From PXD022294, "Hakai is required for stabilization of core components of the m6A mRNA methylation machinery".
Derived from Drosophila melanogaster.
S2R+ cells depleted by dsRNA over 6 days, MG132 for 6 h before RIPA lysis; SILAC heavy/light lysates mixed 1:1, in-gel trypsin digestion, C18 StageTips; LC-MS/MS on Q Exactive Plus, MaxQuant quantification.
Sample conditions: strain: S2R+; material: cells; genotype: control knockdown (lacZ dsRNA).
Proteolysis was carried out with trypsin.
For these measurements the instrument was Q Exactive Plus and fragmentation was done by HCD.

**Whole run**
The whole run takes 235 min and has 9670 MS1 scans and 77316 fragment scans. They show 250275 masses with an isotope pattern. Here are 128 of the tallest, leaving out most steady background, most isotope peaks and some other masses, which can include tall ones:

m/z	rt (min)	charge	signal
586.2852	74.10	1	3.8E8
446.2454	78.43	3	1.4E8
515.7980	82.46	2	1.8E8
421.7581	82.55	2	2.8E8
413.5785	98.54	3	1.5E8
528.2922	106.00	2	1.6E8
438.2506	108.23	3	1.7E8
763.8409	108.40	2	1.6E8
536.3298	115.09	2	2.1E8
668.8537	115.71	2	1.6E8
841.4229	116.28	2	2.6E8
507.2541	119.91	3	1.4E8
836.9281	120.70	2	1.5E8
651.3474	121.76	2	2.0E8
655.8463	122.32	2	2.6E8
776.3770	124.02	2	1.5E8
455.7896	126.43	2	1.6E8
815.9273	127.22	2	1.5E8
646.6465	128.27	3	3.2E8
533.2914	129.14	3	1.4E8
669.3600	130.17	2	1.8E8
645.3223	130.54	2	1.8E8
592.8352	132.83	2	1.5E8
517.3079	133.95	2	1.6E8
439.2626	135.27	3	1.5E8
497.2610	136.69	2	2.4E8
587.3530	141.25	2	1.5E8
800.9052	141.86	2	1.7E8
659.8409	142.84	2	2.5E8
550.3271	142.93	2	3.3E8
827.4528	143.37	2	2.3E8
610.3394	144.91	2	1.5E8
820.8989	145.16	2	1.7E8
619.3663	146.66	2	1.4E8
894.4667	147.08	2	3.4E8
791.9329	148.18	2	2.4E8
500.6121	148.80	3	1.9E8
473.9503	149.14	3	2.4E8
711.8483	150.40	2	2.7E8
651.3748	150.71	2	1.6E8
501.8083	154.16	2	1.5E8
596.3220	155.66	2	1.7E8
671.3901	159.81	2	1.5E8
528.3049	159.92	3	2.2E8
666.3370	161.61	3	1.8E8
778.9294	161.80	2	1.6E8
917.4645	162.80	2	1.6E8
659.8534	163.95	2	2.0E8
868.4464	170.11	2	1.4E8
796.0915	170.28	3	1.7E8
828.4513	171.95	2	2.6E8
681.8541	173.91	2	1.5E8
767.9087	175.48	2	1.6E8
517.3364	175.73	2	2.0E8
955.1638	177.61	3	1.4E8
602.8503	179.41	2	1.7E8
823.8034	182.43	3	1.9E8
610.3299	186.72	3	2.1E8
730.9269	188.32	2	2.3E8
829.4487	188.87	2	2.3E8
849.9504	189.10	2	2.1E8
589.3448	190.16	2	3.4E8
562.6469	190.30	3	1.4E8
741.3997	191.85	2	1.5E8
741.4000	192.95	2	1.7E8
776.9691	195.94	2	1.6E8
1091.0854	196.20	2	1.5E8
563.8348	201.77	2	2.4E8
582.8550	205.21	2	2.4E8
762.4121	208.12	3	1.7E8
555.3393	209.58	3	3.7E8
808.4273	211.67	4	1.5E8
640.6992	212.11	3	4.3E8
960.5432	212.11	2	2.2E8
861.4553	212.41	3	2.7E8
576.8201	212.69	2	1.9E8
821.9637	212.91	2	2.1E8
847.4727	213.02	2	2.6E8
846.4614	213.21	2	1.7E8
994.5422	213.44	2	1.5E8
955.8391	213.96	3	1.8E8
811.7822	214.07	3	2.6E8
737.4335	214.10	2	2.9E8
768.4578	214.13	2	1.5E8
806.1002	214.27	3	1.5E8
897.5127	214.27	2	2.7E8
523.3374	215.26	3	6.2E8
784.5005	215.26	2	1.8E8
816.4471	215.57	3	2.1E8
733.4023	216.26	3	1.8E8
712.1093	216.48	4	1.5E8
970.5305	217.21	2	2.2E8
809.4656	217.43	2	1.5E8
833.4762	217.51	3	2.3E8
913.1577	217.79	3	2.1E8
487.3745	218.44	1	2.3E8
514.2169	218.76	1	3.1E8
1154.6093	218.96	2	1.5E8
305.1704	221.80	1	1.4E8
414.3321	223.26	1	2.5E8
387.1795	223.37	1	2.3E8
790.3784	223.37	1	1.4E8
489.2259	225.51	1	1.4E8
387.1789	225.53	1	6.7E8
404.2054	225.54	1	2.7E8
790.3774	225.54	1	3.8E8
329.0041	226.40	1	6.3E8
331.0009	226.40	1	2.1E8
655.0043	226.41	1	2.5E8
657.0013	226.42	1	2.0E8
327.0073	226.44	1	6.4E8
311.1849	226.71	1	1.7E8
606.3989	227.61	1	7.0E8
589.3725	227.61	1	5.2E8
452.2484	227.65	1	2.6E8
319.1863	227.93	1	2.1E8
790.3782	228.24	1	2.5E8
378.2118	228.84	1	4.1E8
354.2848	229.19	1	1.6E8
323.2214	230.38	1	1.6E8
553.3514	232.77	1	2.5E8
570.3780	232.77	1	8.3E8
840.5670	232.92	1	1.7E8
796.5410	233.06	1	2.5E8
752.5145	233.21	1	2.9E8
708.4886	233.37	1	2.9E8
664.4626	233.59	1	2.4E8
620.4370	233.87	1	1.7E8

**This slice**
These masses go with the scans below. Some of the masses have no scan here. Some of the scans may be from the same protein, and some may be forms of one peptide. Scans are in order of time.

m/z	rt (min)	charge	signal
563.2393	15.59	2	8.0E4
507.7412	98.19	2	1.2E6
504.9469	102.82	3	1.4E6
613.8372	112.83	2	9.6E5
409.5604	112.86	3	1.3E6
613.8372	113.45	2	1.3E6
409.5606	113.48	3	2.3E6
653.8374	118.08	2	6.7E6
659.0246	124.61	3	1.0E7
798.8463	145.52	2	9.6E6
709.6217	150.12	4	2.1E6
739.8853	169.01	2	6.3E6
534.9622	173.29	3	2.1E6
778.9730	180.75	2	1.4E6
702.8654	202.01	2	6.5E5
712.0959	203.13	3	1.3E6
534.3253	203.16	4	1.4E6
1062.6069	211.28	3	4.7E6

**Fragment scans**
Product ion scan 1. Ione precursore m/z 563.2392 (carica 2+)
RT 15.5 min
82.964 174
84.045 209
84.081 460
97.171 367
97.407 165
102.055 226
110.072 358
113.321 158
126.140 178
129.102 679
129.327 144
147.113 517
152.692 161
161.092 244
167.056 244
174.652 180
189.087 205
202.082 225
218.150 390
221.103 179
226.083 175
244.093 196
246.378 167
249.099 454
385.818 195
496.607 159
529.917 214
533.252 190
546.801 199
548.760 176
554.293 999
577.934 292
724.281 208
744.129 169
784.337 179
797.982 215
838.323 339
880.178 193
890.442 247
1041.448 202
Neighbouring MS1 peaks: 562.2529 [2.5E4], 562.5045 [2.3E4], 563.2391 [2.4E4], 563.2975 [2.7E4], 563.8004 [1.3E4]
Possible identities:
1. TSVNEDGM(ox)EK (confidence 0.90)
From: Laminin subunit alpha (LanA, Q00174)
Fragment annotation: y1 at 147.113, y6 at 724.281, y7 at 838.323, b2 at 189.087, y1-H2O at 129.102, a2 at 161.092, imm(E-H2O) at 84.045, imm(K-NH3) at 84.081, imm(E) at 102.055

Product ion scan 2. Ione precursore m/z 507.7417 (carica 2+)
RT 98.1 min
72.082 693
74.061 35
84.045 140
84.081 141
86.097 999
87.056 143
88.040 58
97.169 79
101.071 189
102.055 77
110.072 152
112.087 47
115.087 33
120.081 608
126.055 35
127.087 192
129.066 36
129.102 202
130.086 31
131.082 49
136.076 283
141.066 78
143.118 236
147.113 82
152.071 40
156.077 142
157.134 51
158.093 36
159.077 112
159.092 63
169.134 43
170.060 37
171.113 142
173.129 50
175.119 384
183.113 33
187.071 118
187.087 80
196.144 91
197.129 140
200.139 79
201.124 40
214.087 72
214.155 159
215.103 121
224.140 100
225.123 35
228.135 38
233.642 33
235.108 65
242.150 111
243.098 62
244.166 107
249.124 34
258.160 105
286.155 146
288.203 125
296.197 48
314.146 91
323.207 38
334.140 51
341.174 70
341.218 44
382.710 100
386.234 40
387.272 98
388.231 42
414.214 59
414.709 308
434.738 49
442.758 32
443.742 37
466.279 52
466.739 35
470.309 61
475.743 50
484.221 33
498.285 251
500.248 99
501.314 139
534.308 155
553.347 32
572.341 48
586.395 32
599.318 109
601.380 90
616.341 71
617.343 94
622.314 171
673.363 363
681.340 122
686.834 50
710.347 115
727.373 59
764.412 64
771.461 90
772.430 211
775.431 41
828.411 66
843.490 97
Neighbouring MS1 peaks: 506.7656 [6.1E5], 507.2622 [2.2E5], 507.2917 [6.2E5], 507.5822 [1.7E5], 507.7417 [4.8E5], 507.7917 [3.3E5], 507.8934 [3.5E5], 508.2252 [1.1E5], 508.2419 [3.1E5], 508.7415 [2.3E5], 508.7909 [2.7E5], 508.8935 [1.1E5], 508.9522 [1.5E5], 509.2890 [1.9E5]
Possible identities:
1. ADFM(ox)M(ox)VLR (confidence 0.99)
From: Laminin subunit alpha (LanA, Q00174)
Fragment annotation: y1 at 175.119, y2 at 288.203, y3 at 387.272, y4 at 534.308, y5 at 681.340, y5++ at 341.174, y6 at 828.411, y6++ at 414.709, b2 at 187.071, b3 at 334.140, y1-NH3 at 158.093, y4-CH4SO at 470.309, y5-CH4SO at 617.343, y6-CH4SO at 764.412, y6-CH4SO++ at 382.710, a2 at 159.077, parent-CH4SO++ at 475.743, imm(V) at 72.082, imm(L/I) at 86.097, imm(D) at 88.040, imm(R-NH3) at 112.087, imm(F) at 120.081
Likely co-fragmented peptide: QLVGDINVR (2+, m/z 507.29): b2 at 242.150, b3 at 341.218, y3 at 388.231, y4 at 501.314, y5 at 616.341, y6 at 673.363, y7 at 772.430

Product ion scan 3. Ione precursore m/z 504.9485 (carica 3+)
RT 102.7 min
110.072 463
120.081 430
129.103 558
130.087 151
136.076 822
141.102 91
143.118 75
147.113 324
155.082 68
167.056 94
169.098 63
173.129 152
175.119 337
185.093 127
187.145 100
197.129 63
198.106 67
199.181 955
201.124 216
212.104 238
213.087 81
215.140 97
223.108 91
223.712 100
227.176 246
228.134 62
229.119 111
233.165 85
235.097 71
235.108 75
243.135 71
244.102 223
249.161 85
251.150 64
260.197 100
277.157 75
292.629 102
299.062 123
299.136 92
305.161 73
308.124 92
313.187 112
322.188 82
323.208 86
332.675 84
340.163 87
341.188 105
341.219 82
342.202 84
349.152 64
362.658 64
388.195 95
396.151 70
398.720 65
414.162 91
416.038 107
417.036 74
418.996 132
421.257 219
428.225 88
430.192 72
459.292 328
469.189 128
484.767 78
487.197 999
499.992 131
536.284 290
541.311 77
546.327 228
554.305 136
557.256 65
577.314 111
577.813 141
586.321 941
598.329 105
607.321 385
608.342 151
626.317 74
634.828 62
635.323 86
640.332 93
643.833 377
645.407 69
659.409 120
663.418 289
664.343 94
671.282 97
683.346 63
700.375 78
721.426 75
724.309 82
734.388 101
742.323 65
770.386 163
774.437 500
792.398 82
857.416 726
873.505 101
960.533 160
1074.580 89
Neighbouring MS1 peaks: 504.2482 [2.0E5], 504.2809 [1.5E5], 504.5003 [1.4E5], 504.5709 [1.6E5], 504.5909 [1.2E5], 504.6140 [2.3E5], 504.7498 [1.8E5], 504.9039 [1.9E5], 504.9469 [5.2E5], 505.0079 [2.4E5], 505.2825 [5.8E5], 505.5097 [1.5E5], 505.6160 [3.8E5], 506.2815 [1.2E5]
Possible identities:
1. LLDPNSVDLSPSKK (confidence 0.99)
From: Laminin subunit alpha (LanA, Q00174)
Fragment annotation: y1 at 147.113, y4 at 459.292, y5 at 546.327, y6 at 659.409, y7 at 774.437, y8 at 873.505, y9 at 960.533, y10 at 1074.580, y11++ at 586.321, y12++ at 643.833, y13++ at 700.375, b2 at 227.176, b3 at 342.202, b6 at 640.332, y1-H2O at 129.103, y1-NH3 at 130.087, y11-H2O++ at 577.314, y12-H2O++ at 634.828, y12-NH3++ at 635.323, a2 at 199.181, internal PNS at 299.136, internal PSK at 313.187, internal DPNS at 414.162, internal PNSVDL at 626.317, y11-H2O++ iso1 at 577.813

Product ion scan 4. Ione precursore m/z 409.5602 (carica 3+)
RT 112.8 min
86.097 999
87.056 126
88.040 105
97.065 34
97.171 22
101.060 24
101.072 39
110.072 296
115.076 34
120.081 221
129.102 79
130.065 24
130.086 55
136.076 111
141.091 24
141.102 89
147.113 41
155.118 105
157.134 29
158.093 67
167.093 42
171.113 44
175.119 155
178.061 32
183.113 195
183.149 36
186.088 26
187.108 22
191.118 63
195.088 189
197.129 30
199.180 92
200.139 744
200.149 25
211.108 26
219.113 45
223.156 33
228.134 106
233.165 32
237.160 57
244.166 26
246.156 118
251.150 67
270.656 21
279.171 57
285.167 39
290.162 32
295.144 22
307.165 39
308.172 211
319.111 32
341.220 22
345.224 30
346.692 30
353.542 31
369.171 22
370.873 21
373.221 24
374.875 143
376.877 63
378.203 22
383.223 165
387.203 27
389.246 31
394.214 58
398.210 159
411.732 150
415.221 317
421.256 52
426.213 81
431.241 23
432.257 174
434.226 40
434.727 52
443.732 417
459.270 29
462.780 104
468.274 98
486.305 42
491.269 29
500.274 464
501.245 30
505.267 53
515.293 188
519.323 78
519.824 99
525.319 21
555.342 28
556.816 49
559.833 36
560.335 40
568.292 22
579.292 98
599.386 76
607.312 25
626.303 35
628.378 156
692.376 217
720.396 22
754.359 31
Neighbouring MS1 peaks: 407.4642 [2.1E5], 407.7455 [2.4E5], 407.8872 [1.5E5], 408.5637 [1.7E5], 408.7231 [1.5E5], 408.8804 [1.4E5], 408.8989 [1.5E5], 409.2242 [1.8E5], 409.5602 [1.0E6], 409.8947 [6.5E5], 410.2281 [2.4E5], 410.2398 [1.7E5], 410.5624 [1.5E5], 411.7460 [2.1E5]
Possible identities:
1. NLLGHLM(ox)SVAR (confidence 0.99)
From: Laminin subunit alpha (LanA, Q00174)
Fragment annotation: y1 at 175.119, y2 at 246.156, y3 at 345.224, y4 at 432.257, y5 at 579.292, y6 at 692.376, y6++ at 346.692, y7++ at 415.221, y8++ at 443.732, y9++ at 500.274, y10++ at 556.816, b2 at 228.134, b3 at 341.220, b7++ at 398.210, y1-NH3 at 158.093, y5-CH4SO at 515.293, y6-CH4SO at 628.378, y7-CH4SO++ at 383.223, y8-CH4SO++ at 411.732, y8-H2O++ at 434.727, y9-CH4SO++ at 468.274, b2-NH3 at 211.108, a1 at 87.056, a2 at 200.139, internal GH-CO at 167.093, internal LG at 171.113, internal SV at 187.108, internal GH at 195.088, internal HL-CO at 223.156, internal HL at 251.150, internal LGH at 308.172, internal LLGH at 421.256, imm(L/I) at 86.097, imm(H) at 110.072

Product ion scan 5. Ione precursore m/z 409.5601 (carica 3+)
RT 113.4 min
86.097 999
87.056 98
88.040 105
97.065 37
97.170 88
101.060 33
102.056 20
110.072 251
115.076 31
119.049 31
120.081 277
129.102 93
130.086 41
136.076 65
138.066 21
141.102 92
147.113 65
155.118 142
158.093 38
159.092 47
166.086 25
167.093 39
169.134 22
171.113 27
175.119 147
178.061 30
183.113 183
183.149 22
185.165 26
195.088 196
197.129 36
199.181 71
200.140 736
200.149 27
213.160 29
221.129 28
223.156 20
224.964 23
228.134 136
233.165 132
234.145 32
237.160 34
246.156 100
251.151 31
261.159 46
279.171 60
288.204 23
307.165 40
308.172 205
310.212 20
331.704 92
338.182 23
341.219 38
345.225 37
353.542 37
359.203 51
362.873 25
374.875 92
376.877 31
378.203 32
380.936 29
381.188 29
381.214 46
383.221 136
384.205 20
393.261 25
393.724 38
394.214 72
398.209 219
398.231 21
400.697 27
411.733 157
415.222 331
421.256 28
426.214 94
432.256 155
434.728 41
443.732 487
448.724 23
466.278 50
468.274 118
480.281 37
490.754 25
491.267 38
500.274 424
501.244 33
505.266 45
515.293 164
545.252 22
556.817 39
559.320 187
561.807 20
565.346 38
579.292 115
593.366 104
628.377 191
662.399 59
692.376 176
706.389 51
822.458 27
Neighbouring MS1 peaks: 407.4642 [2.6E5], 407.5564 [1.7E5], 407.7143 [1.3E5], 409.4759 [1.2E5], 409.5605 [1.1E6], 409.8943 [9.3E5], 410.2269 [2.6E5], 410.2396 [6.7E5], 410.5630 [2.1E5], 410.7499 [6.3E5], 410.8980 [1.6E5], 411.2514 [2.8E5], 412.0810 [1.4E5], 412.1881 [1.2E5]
Same precursor as scan 4. Shared peaks include that scan's y3, y4, y5, y6, y7++, y8++, y9++ and y10++.
Possible identities:
1. NLLGHLM(ox)SVAR (confidence 0.99)
From: Laminin subunit alpha (LanA, Q00174)
Fragment annotation: y1 at 175.119, y2 at 246.156, y3 at 345.225, y4 at 432.256, y5 at 579.292, y6 at 692.376, y7++ at 415.222, y8++ at 443.732, y9++ at 500.274, y10++ at 556.817, b2 at 228.134, b3 at 341.219, b7++ at 398.209, b9++ at 491.267, y1-NH3 at 158.093, y5-CH4SO at 515.293, y6-CH4SO at 628.377, y6-NH3++ at 338.182, y7-CH4SO++ at 383.221, y8-CH4SO at 822.458, y8-CH4SO++ at 411.733, y8-H2O++ at 434.728, y9-CH4SO++ at 468.274, b4-NH3 at 381.214, a1 at 87.056, a2 at 200.140, internal GH-CO at 167.093, internal LG at 171.113, internal GH at 195.088, internal HL-CO at 223.156, internal HL at 251.151, internal LGH at 308.172, internal LLGH at 421.256, imm(L/I) at 86.097, imm(H) at 110.072

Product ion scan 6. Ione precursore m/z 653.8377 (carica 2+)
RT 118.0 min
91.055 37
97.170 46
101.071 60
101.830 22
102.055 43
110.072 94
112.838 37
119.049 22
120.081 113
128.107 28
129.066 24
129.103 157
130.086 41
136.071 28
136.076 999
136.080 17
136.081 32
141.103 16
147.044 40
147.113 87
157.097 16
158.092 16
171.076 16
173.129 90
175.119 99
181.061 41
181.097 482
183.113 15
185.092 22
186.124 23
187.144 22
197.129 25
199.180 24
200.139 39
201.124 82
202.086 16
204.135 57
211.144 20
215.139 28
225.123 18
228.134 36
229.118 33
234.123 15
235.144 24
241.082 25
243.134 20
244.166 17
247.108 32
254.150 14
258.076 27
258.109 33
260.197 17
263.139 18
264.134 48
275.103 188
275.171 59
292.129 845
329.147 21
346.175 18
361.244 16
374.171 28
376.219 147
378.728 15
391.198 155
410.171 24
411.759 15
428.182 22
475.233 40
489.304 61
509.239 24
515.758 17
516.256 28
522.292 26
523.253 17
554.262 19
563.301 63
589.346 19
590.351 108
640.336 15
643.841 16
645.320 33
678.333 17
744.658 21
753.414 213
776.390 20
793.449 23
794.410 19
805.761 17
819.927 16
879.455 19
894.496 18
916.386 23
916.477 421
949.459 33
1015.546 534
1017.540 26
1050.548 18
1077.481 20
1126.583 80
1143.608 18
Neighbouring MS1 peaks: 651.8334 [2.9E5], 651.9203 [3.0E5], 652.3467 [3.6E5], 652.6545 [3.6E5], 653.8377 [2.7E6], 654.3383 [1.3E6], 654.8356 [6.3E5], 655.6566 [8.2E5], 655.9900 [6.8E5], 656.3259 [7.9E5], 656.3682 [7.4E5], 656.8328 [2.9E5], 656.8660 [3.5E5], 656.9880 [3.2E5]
Possible identities:
1. YQVYYTLTAGK (confidence 0.99)
From: Laminin subunit alpha (LanA, Q00174)
Fragment annotation: y1 at 147.113, y2 at 204.135, y3 at 275.171, y4 at 376.219, y5 at 489.304, y6 at 590.351, y7 at 753.414, y8 at 916.477, y9 at 1015.546, y10 at 1143.608, b2 at 292.129, b3 at 391.198, b4 at 554.262, y1-H2O at 129.103, y1-NH3 at 130.086, y2-H2O at 186.124, y10-NH3 at 1126.583, y10-H2O++ at 563.301, b2-NH3 at 275.103, b3-NH3 at 374.171, a2 at 264.134, parent-NH3++ at 645.320, internal AG at 129.066, internal TL-CO at 187.144, internal TL-H2O at 197.129, internal QV-CO at 200.139, internal TL at 215.139, internal QV at 228.134, internal VY-CO at 235.144, internal VY at 263.139, internal YYT-H2O at 410.171, internal YYT at 428.182, imm(Q) at 101.071, imm(Y) at 136.076

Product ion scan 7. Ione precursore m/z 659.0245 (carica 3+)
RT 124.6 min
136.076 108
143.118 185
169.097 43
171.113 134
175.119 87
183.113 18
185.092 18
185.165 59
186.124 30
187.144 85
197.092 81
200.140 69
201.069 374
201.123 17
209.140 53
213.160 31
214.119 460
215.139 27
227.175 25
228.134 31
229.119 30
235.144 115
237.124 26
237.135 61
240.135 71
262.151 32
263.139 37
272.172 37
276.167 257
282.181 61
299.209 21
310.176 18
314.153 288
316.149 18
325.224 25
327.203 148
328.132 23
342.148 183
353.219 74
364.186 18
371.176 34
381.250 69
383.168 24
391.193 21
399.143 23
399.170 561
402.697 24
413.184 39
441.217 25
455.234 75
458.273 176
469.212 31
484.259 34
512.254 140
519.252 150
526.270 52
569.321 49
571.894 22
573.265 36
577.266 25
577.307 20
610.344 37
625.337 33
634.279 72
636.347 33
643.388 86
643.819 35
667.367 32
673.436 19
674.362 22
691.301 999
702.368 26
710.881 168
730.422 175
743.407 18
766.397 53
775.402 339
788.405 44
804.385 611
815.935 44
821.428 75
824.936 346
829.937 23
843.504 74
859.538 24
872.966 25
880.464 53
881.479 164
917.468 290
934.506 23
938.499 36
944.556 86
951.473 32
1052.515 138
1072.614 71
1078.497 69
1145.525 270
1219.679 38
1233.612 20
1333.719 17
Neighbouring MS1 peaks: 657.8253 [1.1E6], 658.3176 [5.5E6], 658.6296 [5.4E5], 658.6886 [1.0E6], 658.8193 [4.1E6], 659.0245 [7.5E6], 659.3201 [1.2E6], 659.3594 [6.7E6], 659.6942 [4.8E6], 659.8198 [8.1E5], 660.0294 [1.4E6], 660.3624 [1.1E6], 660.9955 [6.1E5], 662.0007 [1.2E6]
Possible identities:
1. VNIVESNFQTISGKPVSR (confidence 0.99)
From: Laminin subunit alpha (LanA, Q00174)
Fragment annotation: y1 at 175.119, y2 at 262.151, y4 at 458.273, y6 at 643.388, y7 at 730.422, y8 at 843.504, y9 at 944.556, y10 at 1072.614, y11 at 1219.679, y11++ at 610.344, y12 at 1333.719, y12++ at 667.367, y13++ at 710.881, y14++ at 775.402, y15++ at 824.936, y16++ at 881.479, y17++ at 938.499, b2 at 214.119, b3 at 327.203, y13-NH3++ at 702.368, y14-H2O++ at 766.397, y15-H2O++ at 815.935, y16-NH3++ at 872.966, b2-NH3 at 197.092, b3-NH3 at 310.176, a2 at 186.124, a3 at 299.209, internal VES at 316.149, internal KPV at 325.224
Likely co-fragmented peptide: AVC(nem)LIGDQDTR (2+, m/z 658.32): b2 at 171.113, y2 at 276.167, y3 at 391.193, b3 at 399.170, b4 at 512.254, y4 at 519.252, b5 at 625.337, y5 at 634.279, y6 at 691.301, y7 at 804.385, y8 at 917.468, y9 at 1145.525

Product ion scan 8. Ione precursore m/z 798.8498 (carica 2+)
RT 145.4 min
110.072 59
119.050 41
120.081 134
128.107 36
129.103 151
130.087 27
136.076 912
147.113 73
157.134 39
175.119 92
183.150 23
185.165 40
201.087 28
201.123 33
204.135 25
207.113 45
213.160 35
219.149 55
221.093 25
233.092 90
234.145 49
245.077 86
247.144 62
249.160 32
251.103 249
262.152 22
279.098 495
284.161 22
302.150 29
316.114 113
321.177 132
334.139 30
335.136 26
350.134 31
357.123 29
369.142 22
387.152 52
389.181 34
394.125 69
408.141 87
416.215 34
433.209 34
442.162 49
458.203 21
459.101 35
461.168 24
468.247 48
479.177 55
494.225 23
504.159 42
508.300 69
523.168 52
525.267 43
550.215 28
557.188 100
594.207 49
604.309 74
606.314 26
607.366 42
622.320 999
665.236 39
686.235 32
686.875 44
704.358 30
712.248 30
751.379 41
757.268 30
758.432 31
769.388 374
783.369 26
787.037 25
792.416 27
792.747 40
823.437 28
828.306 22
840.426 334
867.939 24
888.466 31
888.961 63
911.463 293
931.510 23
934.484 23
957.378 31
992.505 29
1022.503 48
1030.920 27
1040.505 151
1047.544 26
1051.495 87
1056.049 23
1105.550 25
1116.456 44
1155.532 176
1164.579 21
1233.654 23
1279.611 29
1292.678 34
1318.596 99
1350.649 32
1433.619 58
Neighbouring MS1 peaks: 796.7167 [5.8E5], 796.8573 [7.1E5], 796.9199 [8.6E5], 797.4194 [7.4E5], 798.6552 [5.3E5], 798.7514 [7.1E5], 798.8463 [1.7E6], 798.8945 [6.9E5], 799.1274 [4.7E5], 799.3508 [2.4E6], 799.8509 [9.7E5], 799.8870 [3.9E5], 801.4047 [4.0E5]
Possible identities:
1. YDYDEAAFPGFSSK (confidence 0.99)
From: Laminin subunit alpha (LanA, Q00174)
Fragment annotation: y1 at 147.113, y2 at 234.145, y3 at 321.177, y4 at 468.247, y5 at 525.267, y6 at 622.320, y7 at 769.388, y8 at 840.426, y9 at 911.463, y10 at 1040.505, y11 at 1155.532, y12 at 1318.596, y13 at 1433.619, b2 at 279.098, b3 at 442.162, b4 at 557.188, b5 at 686.235, b6 at 757.268, b7 at 828.306, y1-H2O at 129.103, y1-NH3 at 130.087, y6-H2O at 604.309, y7-H2O at 751.379, y10-H2O at 1022.503, a2 at 251.103, internal EA at 201.087, internal DE at 245.077, internal FPG at 302.150, internal DEA at 316.114, internal DEAA at 387.152, internal PGFS at 389.181, internal DYD at 394.125, internal YDE at 408.141, internal YDEA at 479.177, internal DYDE at 523.168, imm(F) at 120.081, imm(Y) at 136.076

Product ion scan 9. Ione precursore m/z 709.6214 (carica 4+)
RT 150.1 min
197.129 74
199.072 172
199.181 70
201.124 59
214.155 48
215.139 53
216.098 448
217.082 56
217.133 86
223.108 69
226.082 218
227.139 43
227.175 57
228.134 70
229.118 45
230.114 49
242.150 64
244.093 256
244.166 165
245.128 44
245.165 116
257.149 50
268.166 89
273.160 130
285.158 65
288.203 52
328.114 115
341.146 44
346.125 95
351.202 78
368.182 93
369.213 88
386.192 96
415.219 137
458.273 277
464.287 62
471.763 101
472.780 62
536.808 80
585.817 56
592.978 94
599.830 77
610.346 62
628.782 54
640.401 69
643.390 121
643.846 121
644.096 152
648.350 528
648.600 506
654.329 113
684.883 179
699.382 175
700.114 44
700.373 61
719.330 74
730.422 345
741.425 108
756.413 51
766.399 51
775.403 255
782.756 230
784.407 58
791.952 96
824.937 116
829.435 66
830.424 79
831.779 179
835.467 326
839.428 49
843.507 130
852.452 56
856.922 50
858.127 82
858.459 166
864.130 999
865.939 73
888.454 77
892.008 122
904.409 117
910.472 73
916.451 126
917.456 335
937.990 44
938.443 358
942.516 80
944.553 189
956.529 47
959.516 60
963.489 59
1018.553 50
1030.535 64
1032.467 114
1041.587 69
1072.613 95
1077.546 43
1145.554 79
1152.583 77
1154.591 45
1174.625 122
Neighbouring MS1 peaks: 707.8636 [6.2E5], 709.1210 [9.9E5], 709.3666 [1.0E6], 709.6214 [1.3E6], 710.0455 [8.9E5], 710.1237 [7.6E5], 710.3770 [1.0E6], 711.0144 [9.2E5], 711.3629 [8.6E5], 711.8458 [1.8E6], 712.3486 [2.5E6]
Possible identities:
1. NEPFTNRVNIVESNFQTISGKPVSR as its M+2 isotope (confidence 0.95)
From: Laminin subunit alpha (LanA, Q00174)
Fragment annotation: y4 at 458.273, y6 at 643.390, y7 at 730.422, y8 at 843.507, y9 at 944.553, y9++ at 472.780, y10 at 1072.613, y10++ at 536.808, y11++ at 610.346, y14++ at 775.403, y15++ at 824.937, y21+++ at 782.756, y22+++ at 831.779, y23+++ at 864.130, y23++++ at 648.350, b2 at 244.093, b3 at 341.146, y14-H2O++ at 766.399, b2-H2O at 226.082, a2 at 216.098, y23++++ iso1 at 648.600

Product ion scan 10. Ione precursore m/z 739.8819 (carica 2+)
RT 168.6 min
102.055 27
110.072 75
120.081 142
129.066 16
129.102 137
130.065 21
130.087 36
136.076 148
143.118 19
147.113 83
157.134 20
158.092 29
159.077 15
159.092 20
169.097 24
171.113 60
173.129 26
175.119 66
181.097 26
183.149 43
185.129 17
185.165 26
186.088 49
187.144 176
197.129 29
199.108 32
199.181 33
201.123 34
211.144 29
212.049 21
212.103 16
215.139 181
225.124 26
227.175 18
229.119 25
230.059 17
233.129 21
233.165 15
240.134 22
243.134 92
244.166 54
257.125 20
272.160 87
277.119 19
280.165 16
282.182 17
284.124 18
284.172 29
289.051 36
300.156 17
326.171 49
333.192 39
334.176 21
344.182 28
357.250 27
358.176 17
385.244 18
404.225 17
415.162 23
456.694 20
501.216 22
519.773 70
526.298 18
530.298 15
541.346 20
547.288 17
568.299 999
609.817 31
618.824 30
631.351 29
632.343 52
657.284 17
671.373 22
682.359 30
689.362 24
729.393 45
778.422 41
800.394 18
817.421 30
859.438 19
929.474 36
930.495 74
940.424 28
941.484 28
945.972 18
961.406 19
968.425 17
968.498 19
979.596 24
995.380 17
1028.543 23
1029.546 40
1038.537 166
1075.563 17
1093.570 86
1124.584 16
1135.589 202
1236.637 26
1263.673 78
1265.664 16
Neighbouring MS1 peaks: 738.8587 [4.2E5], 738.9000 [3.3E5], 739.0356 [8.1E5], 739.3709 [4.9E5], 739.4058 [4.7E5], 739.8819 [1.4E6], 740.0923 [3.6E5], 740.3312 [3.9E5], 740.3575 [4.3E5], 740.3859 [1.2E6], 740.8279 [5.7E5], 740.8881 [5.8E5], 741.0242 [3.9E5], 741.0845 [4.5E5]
Possible identities:
1. ELTPPYFNLATGR (confidence 0.99)
From: Laminin subunit alpha (LanA, Q00174)
Fragment annotation: y1 at 175.119, y3 at 333.192, y4 at 404.225, y6 at 631.351, y7 at 778.422, y8 at 941.484, y9 at 1038.537, y9++ at 519.773, y10 at 1135.589, y10++ at 568.299, y11 at 1236.637, y11++ at 618.824, b2 at 243.134, b3 at 344.182, y1-NH3 at 158.092, y11-H2O++ at 609.817, b2-H2O at 225.124, b3-H2O at 326.171, a1 at 102.055, a2 at 215.139, internal LA-CO at 157.134, internal TG at 159.077, internal TP-CO at 171.113, internal TP-H2O at 181.097, internal LA at 185.129, internal TP at 199.108, internal PPY at 358.176, imm(F) at 120.081, imm(Y) at 136.076

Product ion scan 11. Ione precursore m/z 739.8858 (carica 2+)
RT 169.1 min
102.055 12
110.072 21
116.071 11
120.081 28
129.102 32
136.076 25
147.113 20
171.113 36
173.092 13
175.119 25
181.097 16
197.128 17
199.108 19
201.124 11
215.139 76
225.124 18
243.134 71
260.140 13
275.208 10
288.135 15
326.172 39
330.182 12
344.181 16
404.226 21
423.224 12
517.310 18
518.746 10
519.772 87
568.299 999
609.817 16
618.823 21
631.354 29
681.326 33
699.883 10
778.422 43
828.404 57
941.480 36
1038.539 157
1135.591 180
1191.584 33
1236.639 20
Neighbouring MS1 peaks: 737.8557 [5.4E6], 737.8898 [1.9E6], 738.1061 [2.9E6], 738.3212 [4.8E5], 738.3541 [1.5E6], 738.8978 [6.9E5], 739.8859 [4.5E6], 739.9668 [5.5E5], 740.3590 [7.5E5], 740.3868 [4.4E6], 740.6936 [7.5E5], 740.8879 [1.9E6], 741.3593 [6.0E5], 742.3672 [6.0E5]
The same precursor as scan 10 and at about the same time. Shared peaks include scan 10's y7, y8, y9, y9++, y10, y10++, y11 and y11++.
Possible identities:
1. ELTPPYFNLATGR (confidence 0.99)
From: Laminin subunit alpha (LanA, Q00174)
Fragment annotation: y1 at 175.119, y4 at 404.226, y5 at 517.310, y6 at 631.354, y7 at 778.422, y8 at 941.480, y9 at 1038.539, y9++ at 519.772, y10 at 1135.591, y10++ at 568.299, y11 at 1236.639, y11++ at 618.823, b2 at 243.134, b3 at 344.181, y11-H2O++ at 609.817, b2-H2O at 225.124, b3-H2O at 326.172, b4-H2O at 423.224, a1 at 102.055, a2 at 215.139, internal TP-CO at 171.113, internal AT at 173.092, internal TP-H2O at 181.097, internal TP at 199.108, imm(F) at 120.081, imm(Y) at 136.076

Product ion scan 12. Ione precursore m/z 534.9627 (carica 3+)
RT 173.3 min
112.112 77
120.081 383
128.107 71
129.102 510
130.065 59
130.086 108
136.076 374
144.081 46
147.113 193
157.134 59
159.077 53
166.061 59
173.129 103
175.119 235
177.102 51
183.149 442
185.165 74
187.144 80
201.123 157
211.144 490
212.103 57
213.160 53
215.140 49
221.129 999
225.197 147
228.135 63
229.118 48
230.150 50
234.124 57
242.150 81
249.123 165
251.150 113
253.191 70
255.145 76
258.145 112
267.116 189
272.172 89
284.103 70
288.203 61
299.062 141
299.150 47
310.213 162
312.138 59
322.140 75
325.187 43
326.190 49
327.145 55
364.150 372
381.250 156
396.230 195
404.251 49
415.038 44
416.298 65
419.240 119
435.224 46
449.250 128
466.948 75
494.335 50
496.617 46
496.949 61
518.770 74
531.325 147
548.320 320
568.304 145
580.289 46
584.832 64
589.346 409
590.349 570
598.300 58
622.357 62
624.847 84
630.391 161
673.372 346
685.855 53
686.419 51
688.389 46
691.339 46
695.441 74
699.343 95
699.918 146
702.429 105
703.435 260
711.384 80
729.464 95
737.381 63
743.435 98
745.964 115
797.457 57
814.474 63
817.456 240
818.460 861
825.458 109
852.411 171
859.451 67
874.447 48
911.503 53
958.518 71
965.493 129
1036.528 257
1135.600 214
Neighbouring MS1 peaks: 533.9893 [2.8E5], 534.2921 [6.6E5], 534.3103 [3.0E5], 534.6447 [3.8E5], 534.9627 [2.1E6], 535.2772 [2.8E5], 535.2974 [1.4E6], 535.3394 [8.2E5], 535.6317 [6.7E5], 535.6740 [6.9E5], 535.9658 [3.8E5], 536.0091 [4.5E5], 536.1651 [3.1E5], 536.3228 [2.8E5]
Possible identities:
1. SGIPLVAIDDAFKEK (confidence 0.99)
From: Nuclear RNA export factor 1 (sbr, Q9U1H9)
Fragment annotation: y1 at 147.113, y3 at 404.251, y5 at 622.357, y6 at 737.381, y7 at 852.411, y8 at 965.493, y9 at 1036.528, y9++ at 518.770, y10 at 1135.600, y10++ at 568.304, y11++ at 624.847, y12++ at 673.372, y12+++ at 449.250, b3 at 258.145, y1-H2O at 129.102, y1-NH3 at 130.086, a3 at 230.150, imm(F) at 120.081

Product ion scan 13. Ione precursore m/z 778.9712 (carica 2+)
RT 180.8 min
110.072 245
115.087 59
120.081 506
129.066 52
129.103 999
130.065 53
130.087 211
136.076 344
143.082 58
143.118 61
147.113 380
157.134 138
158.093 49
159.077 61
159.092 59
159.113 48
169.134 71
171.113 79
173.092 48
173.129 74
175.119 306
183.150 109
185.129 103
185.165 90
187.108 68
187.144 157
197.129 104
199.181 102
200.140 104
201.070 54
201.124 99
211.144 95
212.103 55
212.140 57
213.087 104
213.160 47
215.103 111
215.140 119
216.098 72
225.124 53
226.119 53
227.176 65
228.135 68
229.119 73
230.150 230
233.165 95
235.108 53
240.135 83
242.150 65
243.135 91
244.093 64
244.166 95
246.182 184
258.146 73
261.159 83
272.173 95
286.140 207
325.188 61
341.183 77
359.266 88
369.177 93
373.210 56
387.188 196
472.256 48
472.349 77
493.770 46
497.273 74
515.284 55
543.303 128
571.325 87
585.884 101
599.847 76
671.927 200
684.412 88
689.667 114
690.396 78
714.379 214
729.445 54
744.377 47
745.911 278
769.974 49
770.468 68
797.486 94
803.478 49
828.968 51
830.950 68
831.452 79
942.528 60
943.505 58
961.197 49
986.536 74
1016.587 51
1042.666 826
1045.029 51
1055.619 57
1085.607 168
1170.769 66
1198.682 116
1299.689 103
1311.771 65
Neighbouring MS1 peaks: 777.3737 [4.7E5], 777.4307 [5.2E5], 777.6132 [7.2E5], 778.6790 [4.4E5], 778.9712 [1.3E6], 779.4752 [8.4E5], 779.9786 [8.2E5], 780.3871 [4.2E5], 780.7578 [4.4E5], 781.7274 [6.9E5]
Possible identities:
1. VDATKPNLFVILVK (confidence 0.99)
From: Laminin subunit alpha (LanA, Q00174)
Fragment annotation: y1 at 147.113, y2 at 246.182, y3 at 359.266, y4 at 472.349, y9 at 1042.666, y10 at 1170.769, y10++ at 585.884, y12++ at 671.927, y13++ at 729.445, b2 at 215.103, b3 at 286.140, b4 at 387.188, b5 at 515.284, b9 at 986.536, b9++ at 493.770, b10 at 1085.607, b10++ at 543.303, b11 at 1198.682, b11++ at 599.847, b12 at 1311.771, y1-H2O at 129.103, y1-NH3 at 130.087, b4-H2O at 369.177, b5-H2O at 497.273, a2 at 187.108, a3 at 258.146, parent-H2O++ at 769.974, parent-NH3++ at 770.468, internal PNL at 325.188, internal PNLF at 472.256, internal PNLFV at 571.325, internal PNLFVI at 684.412, imm(F) at 120.081

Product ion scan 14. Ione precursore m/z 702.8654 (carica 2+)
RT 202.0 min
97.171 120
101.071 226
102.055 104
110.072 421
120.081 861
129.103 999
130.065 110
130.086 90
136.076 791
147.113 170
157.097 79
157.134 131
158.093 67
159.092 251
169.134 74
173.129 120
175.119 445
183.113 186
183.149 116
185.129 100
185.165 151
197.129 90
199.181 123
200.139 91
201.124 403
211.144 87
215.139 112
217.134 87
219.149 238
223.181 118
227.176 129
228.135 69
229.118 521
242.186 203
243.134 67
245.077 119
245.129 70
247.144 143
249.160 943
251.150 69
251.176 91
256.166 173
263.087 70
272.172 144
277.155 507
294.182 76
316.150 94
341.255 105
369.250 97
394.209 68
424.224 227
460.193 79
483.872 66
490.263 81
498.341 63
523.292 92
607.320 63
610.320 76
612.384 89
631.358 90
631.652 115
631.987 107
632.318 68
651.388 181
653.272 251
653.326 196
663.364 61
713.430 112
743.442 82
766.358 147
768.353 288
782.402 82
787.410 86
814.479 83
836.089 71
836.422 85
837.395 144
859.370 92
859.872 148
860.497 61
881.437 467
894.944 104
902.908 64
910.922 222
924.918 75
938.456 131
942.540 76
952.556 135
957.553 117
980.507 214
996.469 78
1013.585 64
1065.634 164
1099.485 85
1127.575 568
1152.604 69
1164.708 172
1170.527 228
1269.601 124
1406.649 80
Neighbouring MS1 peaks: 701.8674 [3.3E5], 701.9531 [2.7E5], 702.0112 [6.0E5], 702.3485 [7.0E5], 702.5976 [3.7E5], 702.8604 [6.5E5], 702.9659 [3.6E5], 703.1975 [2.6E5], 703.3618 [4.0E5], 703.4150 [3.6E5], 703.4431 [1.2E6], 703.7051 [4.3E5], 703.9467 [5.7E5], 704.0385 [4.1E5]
Possible identities:
1. YIFVIDYISDR as its M+1 isotope (confidence 0.99)
From: Laminin subunit alpha (LanA, Q00174)
Fragment annotation: y1 at 175.119, y4 at 490.263, y5 at 653.326, y6 at 768.353, y7 at 881.437, y8 at 980.507, y9 at 1127.575, b2 at 277.155, b3 at 424.224, b4 at 523.292, y1-NH3 at 158.093, a2 at 249.160, internal ISD at 316.150, imm(F) at 120.081, imm(Y) at 136.076

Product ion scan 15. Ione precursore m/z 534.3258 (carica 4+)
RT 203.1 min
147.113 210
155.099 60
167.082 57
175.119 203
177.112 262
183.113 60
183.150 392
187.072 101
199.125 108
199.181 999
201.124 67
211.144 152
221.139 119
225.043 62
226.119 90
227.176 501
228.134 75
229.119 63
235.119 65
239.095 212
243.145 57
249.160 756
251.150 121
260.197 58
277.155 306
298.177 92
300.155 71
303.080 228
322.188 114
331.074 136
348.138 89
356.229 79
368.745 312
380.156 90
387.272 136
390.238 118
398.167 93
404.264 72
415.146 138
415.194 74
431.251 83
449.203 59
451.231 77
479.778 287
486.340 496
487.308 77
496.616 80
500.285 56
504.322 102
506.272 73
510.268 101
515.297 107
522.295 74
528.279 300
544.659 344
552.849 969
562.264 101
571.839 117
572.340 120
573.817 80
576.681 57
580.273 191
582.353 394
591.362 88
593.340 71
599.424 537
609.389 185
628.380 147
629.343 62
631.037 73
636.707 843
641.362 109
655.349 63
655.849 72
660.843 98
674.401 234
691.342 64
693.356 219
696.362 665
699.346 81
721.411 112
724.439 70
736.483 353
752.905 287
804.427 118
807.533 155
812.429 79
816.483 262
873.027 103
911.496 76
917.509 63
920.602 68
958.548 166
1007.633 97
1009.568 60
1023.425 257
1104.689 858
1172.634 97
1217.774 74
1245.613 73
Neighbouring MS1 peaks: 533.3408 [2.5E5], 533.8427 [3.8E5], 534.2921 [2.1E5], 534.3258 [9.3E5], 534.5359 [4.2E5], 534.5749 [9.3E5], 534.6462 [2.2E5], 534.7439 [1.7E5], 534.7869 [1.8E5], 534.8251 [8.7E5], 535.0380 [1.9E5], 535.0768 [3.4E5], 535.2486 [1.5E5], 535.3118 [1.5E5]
Possible identities:
1. ILYLGDNKIPSLAHLVVLR (confidence 0.99)
From: Nuclear RNA export factor 1 (sbr, Q9U1H9)
Fragment annotation: y1 at 175.119, y3 at 387.272, y4 at 486.340, y5 at 599.424, y6 at 736.483, y6++ at 368.745, y7++ at 404.264, y8 at 920.602, y9 at 1007.633, y9++ at 504.322, y10 at 1104.689, y10++ at 552.849, y11 at 1217.774, y11++ at 609.389, y13+++ at 487.308, y15++ at 816.483, y15+++ at 544.659, y16++ at 873.027, y16+++ at 582.353, y17+++ at 636.707, y18+++ at 674.401, b2 at 227.176, b3 at 390.238, b8 at 917.509, a2 at 199.181, internal SL-H2O at 183.113, internal IP-CO at 183.150, internal SL at 201.124, internal IP at 211.144, internal NK at 243.145, internal LY-CO at 249.160, internal HL at 251.150, internal LY at 277.155, internal IPS at 298.177, internal LAH at 322.188, internal NKI at 356.229, internal GDNK at 415.194, internal YLGD at 449.203, internal PSLAH at 506.272

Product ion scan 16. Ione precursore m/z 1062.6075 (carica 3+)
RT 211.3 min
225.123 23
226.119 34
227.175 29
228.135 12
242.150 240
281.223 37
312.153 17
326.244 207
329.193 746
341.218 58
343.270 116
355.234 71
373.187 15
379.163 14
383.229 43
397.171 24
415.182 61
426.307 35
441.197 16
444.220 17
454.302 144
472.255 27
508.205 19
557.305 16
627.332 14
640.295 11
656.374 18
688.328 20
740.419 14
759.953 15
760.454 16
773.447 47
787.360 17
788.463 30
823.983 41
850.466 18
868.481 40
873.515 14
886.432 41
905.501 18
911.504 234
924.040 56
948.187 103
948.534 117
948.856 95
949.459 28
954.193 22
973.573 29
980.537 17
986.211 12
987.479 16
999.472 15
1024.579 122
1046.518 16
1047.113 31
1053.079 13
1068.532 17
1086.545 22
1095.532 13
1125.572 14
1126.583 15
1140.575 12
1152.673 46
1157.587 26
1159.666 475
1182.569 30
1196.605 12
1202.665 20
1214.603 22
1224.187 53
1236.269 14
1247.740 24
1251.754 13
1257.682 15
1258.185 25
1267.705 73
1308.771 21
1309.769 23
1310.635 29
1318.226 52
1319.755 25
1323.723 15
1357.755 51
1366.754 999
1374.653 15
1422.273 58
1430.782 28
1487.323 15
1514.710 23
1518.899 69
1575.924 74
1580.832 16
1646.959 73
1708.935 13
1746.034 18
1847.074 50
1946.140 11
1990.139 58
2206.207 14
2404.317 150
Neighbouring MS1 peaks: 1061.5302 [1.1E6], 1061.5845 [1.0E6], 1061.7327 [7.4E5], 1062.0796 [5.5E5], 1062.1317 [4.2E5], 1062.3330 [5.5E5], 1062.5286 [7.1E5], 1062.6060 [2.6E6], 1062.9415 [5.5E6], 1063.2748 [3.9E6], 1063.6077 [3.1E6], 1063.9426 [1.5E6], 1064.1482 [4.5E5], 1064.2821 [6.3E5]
Possible identities:
1. VLLQPTSEPQFVTVAGPLGVKPSAIVLDPGR (confidence 0.99)
From: Laminin subunit alpha (LanA, Q00174)
Fragment annotation: y3 at 329.193, y4 at 444.220, y5 at 557.305, y6 at 656.374, y10 at 1024.579, y11 at 1152.673, y13 at 1308.771, y15 at 1518.899, y15++ at 759.953, y16 at 1575.924, y16++ at 788.463, y17 at 1646.959, y17++ at 823.983, y18 at 1746.034, y18++ at 873.515, y19 at 1847.074, y19++ at 924.040, y20 at 1946.140, y20++ at 973.573, y21++ at 1047.113, y23++ at 1159.666, y24++ at 1224.187, y25++ at 1267.705, y26++ at 1318.226, y27++ at 1366.754, y28++ at 1430.782, y28+++ at 954.193, y29++ at 1487.323, b3 at 326.244, b4 at 454.302, b8 at 868.481, y27-H2O++ at 1357.755, y28-NH3++ at 1422.273, b8-H2O at 850.466, a4 at 426.307, internal QP at 226.119, internal LL at 227.175, internal VAG at 228.135, internal LQ at 242.150, internal LLQ at 355.234, internal PQF at 373.187, internal PTSE at 415.182, internal PQFV at 472.255, internal PTSEPQ at 640.295, y15++ iso1 at 760.454, y13 iso1 at 1309.769

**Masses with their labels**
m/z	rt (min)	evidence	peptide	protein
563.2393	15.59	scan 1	TSVNEDGM(ox)EK	LanA
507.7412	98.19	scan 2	ADFM(ox)M(ox)VLR	LanA
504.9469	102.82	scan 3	LLDPNSVDLSPSKK	LanA
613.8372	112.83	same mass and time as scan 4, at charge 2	NLLGHLM(ox)SVAR	LanA
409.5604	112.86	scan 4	NLLGHLM(ox)SVAR	LanA
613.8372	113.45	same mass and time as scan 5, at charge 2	NLLGHLM(ox)SVAR	LanA
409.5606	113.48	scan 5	NLLGHLM(ox)SVAR	LanA
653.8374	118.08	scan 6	YQVYYTLTAGK	LanA
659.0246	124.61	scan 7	VNIVESNFQTISGKPVSR	LanA
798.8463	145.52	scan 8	YDYDEAAFPGFSSK	LanA
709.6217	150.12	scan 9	NEPFTNRVNIVESNFQTISGKPVSR as its M+2 isotope	LanA
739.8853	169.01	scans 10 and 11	ELTPPYFNLATGR	LanA
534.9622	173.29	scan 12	SGIPLVAIDDAFKEK	sbr
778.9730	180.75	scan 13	VDATKPNLFVILVK	LanA
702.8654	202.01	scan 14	YIFVIDYISDR as its M+1 isotope	LanA
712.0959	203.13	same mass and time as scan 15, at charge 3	ILYLGDNKIPSLAHLVVLR	sbr
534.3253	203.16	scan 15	ILYLGDNKIPSLAHLVVLR	sbr
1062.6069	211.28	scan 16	VLLQPTSEPQFVTVAGPLGVKPSAIVLDPGR	LanA

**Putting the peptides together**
- Scans 1, 2, 3, 4, 5, 6, 7, 8, 9, 10, 11, 13, 14 and 16: 12 peptides of Laminin subunit alpha (LanA, Q00174). These scans cover residues 23-35, 241-251, 847-860, 918-948, 1063-1073, 1108-1117, 1229-1242, 1251-1261, 1698-1730 and 2166-2179 of its 3712 residues.
- Scans 12 and 15: 2 peptides of Nuclear RNA export factor 1 (sbr, Q9U1H9). These scans cover residues 188-202 and 284-302 of its 672 residues.